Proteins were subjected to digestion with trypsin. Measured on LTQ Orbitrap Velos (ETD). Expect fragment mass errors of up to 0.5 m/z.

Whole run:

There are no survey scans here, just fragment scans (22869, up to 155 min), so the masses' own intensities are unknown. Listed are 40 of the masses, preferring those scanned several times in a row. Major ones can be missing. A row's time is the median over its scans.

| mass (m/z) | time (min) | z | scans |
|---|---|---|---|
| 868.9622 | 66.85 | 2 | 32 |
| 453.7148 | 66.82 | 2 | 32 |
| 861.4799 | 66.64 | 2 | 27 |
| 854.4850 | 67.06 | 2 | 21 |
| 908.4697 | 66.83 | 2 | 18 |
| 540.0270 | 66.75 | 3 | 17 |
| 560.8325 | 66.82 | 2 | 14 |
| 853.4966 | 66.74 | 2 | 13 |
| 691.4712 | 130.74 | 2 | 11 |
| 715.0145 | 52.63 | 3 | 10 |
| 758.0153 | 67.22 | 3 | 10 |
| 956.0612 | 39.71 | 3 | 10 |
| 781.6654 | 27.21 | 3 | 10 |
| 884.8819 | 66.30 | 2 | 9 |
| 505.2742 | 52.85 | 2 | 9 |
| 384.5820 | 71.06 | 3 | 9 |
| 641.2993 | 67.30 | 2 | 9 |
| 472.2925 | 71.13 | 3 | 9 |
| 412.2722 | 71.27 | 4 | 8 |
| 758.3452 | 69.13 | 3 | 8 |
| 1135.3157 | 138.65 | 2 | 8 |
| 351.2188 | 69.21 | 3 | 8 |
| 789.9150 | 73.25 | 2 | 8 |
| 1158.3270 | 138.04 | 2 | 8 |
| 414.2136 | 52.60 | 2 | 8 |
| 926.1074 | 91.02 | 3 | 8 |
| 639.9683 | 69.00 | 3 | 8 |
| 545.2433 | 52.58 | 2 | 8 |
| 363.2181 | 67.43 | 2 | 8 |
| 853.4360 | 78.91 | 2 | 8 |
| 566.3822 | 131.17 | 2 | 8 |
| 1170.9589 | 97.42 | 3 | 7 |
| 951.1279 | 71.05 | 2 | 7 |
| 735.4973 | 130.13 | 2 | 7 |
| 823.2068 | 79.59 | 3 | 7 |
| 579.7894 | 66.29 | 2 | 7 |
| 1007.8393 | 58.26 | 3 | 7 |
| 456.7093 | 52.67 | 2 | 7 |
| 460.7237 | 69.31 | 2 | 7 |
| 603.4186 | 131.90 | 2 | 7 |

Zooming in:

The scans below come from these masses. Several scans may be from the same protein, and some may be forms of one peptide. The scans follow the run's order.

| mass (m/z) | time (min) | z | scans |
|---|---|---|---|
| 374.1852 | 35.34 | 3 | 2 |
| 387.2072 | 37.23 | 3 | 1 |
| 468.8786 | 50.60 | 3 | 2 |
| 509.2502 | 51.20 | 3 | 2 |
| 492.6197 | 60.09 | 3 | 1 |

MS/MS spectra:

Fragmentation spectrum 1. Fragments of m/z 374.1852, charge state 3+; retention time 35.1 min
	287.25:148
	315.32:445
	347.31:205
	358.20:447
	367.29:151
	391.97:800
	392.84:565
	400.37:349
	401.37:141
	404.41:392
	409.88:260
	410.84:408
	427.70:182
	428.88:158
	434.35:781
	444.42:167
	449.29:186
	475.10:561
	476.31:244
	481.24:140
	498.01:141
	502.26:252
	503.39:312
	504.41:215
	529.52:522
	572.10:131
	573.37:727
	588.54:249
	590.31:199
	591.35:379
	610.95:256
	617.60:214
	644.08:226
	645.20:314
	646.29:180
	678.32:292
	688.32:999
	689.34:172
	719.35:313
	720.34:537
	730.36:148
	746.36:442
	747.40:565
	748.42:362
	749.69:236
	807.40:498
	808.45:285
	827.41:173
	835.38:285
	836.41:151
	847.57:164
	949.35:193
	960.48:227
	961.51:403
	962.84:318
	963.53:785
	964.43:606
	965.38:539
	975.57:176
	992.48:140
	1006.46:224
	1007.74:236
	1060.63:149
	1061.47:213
Ions assigned:
- 315.32: z2
- 444.42: z3
- 573.37: z4
- 688.32: z5
- 835.38: z6
- 475.10: z7²⁺
- 503.39: z8²⁺
- 287.25: c3
- 434.35: c4
- 678.32: c6
- 807.40: c7
- 963.53: c8
Proposed peptide: VGIM(ox)DEERR
Reliability: near certain
Not ruled out: n/a

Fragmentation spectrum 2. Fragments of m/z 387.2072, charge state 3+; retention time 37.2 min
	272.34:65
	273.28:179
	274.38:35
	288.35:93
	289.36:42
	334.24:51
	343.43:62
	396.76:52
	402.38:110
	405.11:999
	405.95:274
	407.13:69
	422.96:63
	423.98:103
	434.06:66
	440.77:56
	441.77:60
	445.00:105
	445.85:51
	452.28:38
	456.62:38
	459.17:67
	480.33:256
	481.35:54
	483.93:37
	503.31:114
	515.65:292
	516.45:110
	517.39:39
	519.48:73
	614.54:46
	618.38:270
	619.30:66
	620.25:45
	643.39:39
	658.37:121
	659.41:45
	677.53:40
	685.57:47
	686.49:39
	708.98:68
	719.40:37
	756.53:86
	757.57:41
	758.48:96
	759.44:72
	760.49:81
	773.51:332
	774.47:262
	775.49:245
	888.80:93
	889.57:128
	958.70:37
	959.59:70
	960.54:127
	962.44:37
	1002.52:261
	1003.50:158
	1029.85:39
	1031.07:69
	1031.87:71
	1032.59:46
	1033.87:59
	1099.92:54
Ions assigned:
- 658.37: z5
- 445.00: z7²⁺
- 959.59: z8
- 480.33: z8²⁺
- 515.65: z9²⁺
- 273.28: c3
- 402.38: c4
- 503.31: c5
- 618.38: c6
- 889.57: c8
- 1002.52: c9
Proposed peptide: IAAETDRDIR
Reliability: near certain
Not ruled out: n/a

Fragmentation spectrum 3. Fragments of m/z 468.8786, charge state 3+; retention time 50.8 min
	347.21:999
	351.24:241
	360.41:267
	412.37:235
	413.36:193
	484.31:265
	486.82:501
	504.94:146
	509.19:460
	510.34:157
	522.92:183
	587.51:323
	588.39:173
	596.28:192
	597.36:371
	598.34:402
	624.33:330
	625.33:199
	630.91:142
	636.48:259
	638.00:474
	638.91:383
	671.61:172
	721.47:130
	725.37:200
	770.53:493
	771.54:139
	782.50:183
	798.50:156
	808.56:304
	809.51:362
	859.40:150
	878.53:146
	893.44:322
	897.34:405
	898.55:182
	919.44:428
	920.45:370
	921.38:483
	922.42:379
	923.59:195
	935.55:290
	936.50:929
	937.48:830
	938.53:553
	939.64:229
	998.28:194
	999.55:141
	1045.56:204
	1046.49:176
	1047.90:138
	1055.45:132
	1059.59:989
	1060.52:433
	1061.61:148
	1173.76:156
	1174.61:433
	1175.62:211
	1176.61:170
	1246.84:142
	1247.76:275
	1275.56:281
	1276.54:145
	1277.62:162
Ions assigned:
- 347.21: z3
- 484.31: z4
- 597.36: z5
- 725.37: z6
- 782.50: z7
- 897.34: z8
- 1055.45: z10
- 351.24: c2
- 509.19: c4
- 624.33: c5
- 809.51: c7
- 1059.59: c9
- 1174.61: c10
- 1275.56: c11
Proposed peptide: M(ox)WGTDGQLHDTK
Reliability: near certain
Not ruled out: n/a

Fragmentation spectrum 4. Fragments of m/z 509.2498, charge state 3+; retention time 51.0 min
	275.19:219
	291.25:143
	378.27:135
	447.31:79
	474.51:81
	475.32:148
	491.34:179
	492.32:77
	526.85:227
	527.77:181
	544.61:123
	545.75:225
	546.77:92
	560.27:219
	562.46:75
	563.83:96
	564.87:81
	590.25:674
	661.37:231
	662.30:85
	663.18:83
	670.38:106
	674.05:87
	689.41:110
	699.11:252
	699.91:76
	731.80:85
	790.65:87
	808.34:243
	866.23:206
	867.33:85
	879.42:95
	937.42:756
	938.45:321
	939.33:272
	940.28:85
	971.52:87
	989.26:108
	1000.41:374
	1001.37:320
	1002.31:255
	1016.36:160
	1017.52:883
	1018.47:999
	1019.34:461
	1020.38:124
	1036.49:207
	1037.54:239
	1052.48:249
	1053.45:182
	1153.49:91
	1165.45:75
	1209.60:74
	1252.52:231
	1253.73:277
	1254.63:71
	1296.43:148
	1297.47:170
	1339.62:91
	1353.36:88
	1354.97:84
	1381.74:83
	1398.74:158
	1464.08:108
Ions assigned:
- 275.19: z3
- 475.32: z5
- 590.25: z6
- 866.23: z8
- 1036.49: z10
- 1296.43: z12
- 378.27: c3
- 661.37: c6
- 808.34: c7
- 937.42: c8
- 1153.49: c10
- 1252.52: c11
- 1339.62: c12
- 670.38: c12²⁺
- 491.34: y5 or c4
- 526.85: c9²⁺ or y10²⁺
- 1052.48: c9 or y10
Proposed peptide: RGM(ox)ILGM(ox)EDTVSGK
Reliability: near certain
Not ruled out: n/a

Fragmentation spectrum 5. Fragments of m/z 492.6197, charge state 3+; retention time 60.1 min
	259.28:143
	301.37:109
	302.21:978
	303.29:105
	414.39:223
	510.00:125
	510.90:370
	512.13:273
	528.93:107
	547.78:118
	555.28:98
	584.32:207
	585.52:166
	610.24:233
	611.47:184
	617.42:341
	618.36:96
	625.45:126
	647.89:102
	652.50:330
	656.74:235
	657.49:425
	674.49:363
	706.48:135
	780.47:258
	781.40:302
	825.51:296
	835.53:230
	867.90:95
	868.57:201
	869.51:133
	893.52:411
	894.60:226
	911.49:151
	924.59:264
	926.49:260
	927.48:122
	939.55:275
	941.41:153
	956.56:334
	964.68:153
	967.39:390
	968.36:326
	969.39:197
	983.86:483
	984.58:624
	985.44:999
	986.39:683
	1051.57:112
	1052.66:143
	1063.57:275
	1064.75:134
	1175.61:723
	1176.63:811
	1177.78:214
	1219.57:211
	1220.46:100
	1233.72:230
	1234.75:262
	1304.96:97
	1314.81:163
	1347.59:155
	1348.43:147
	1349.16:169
Ions assigned:
- 414.39: z4
- 780.47: z7
- 893.52: z8
- 964.68: z9
- 1175.61: z11
- 302.21: c2
- 584.32: c5
- 825.51: c7
- 926.49: c8
- 1063.57: c9
- 1176.63: c10
- 1233.72: c11
- 617.42: c11²⁺
- 652.50: z12²⁺ or z6
Proposed peptide: RQNPALQTHLGLK
Reliability: near certain
Not ruled out: n/a

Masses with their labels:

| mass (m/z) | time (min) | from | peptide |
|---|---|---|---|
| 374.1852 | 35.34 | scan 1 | VGIM(ox)DEERR |
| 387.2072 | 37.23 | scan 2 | IAAETDRDIR |
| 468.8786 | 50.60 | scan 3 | M(ox)WGTDGQLHDTK |
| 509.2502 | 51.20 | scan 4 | RGM(ox)ILGM(ox)EDTVSGK |
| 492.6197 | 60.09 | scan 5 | RQNPALQTHLGLK |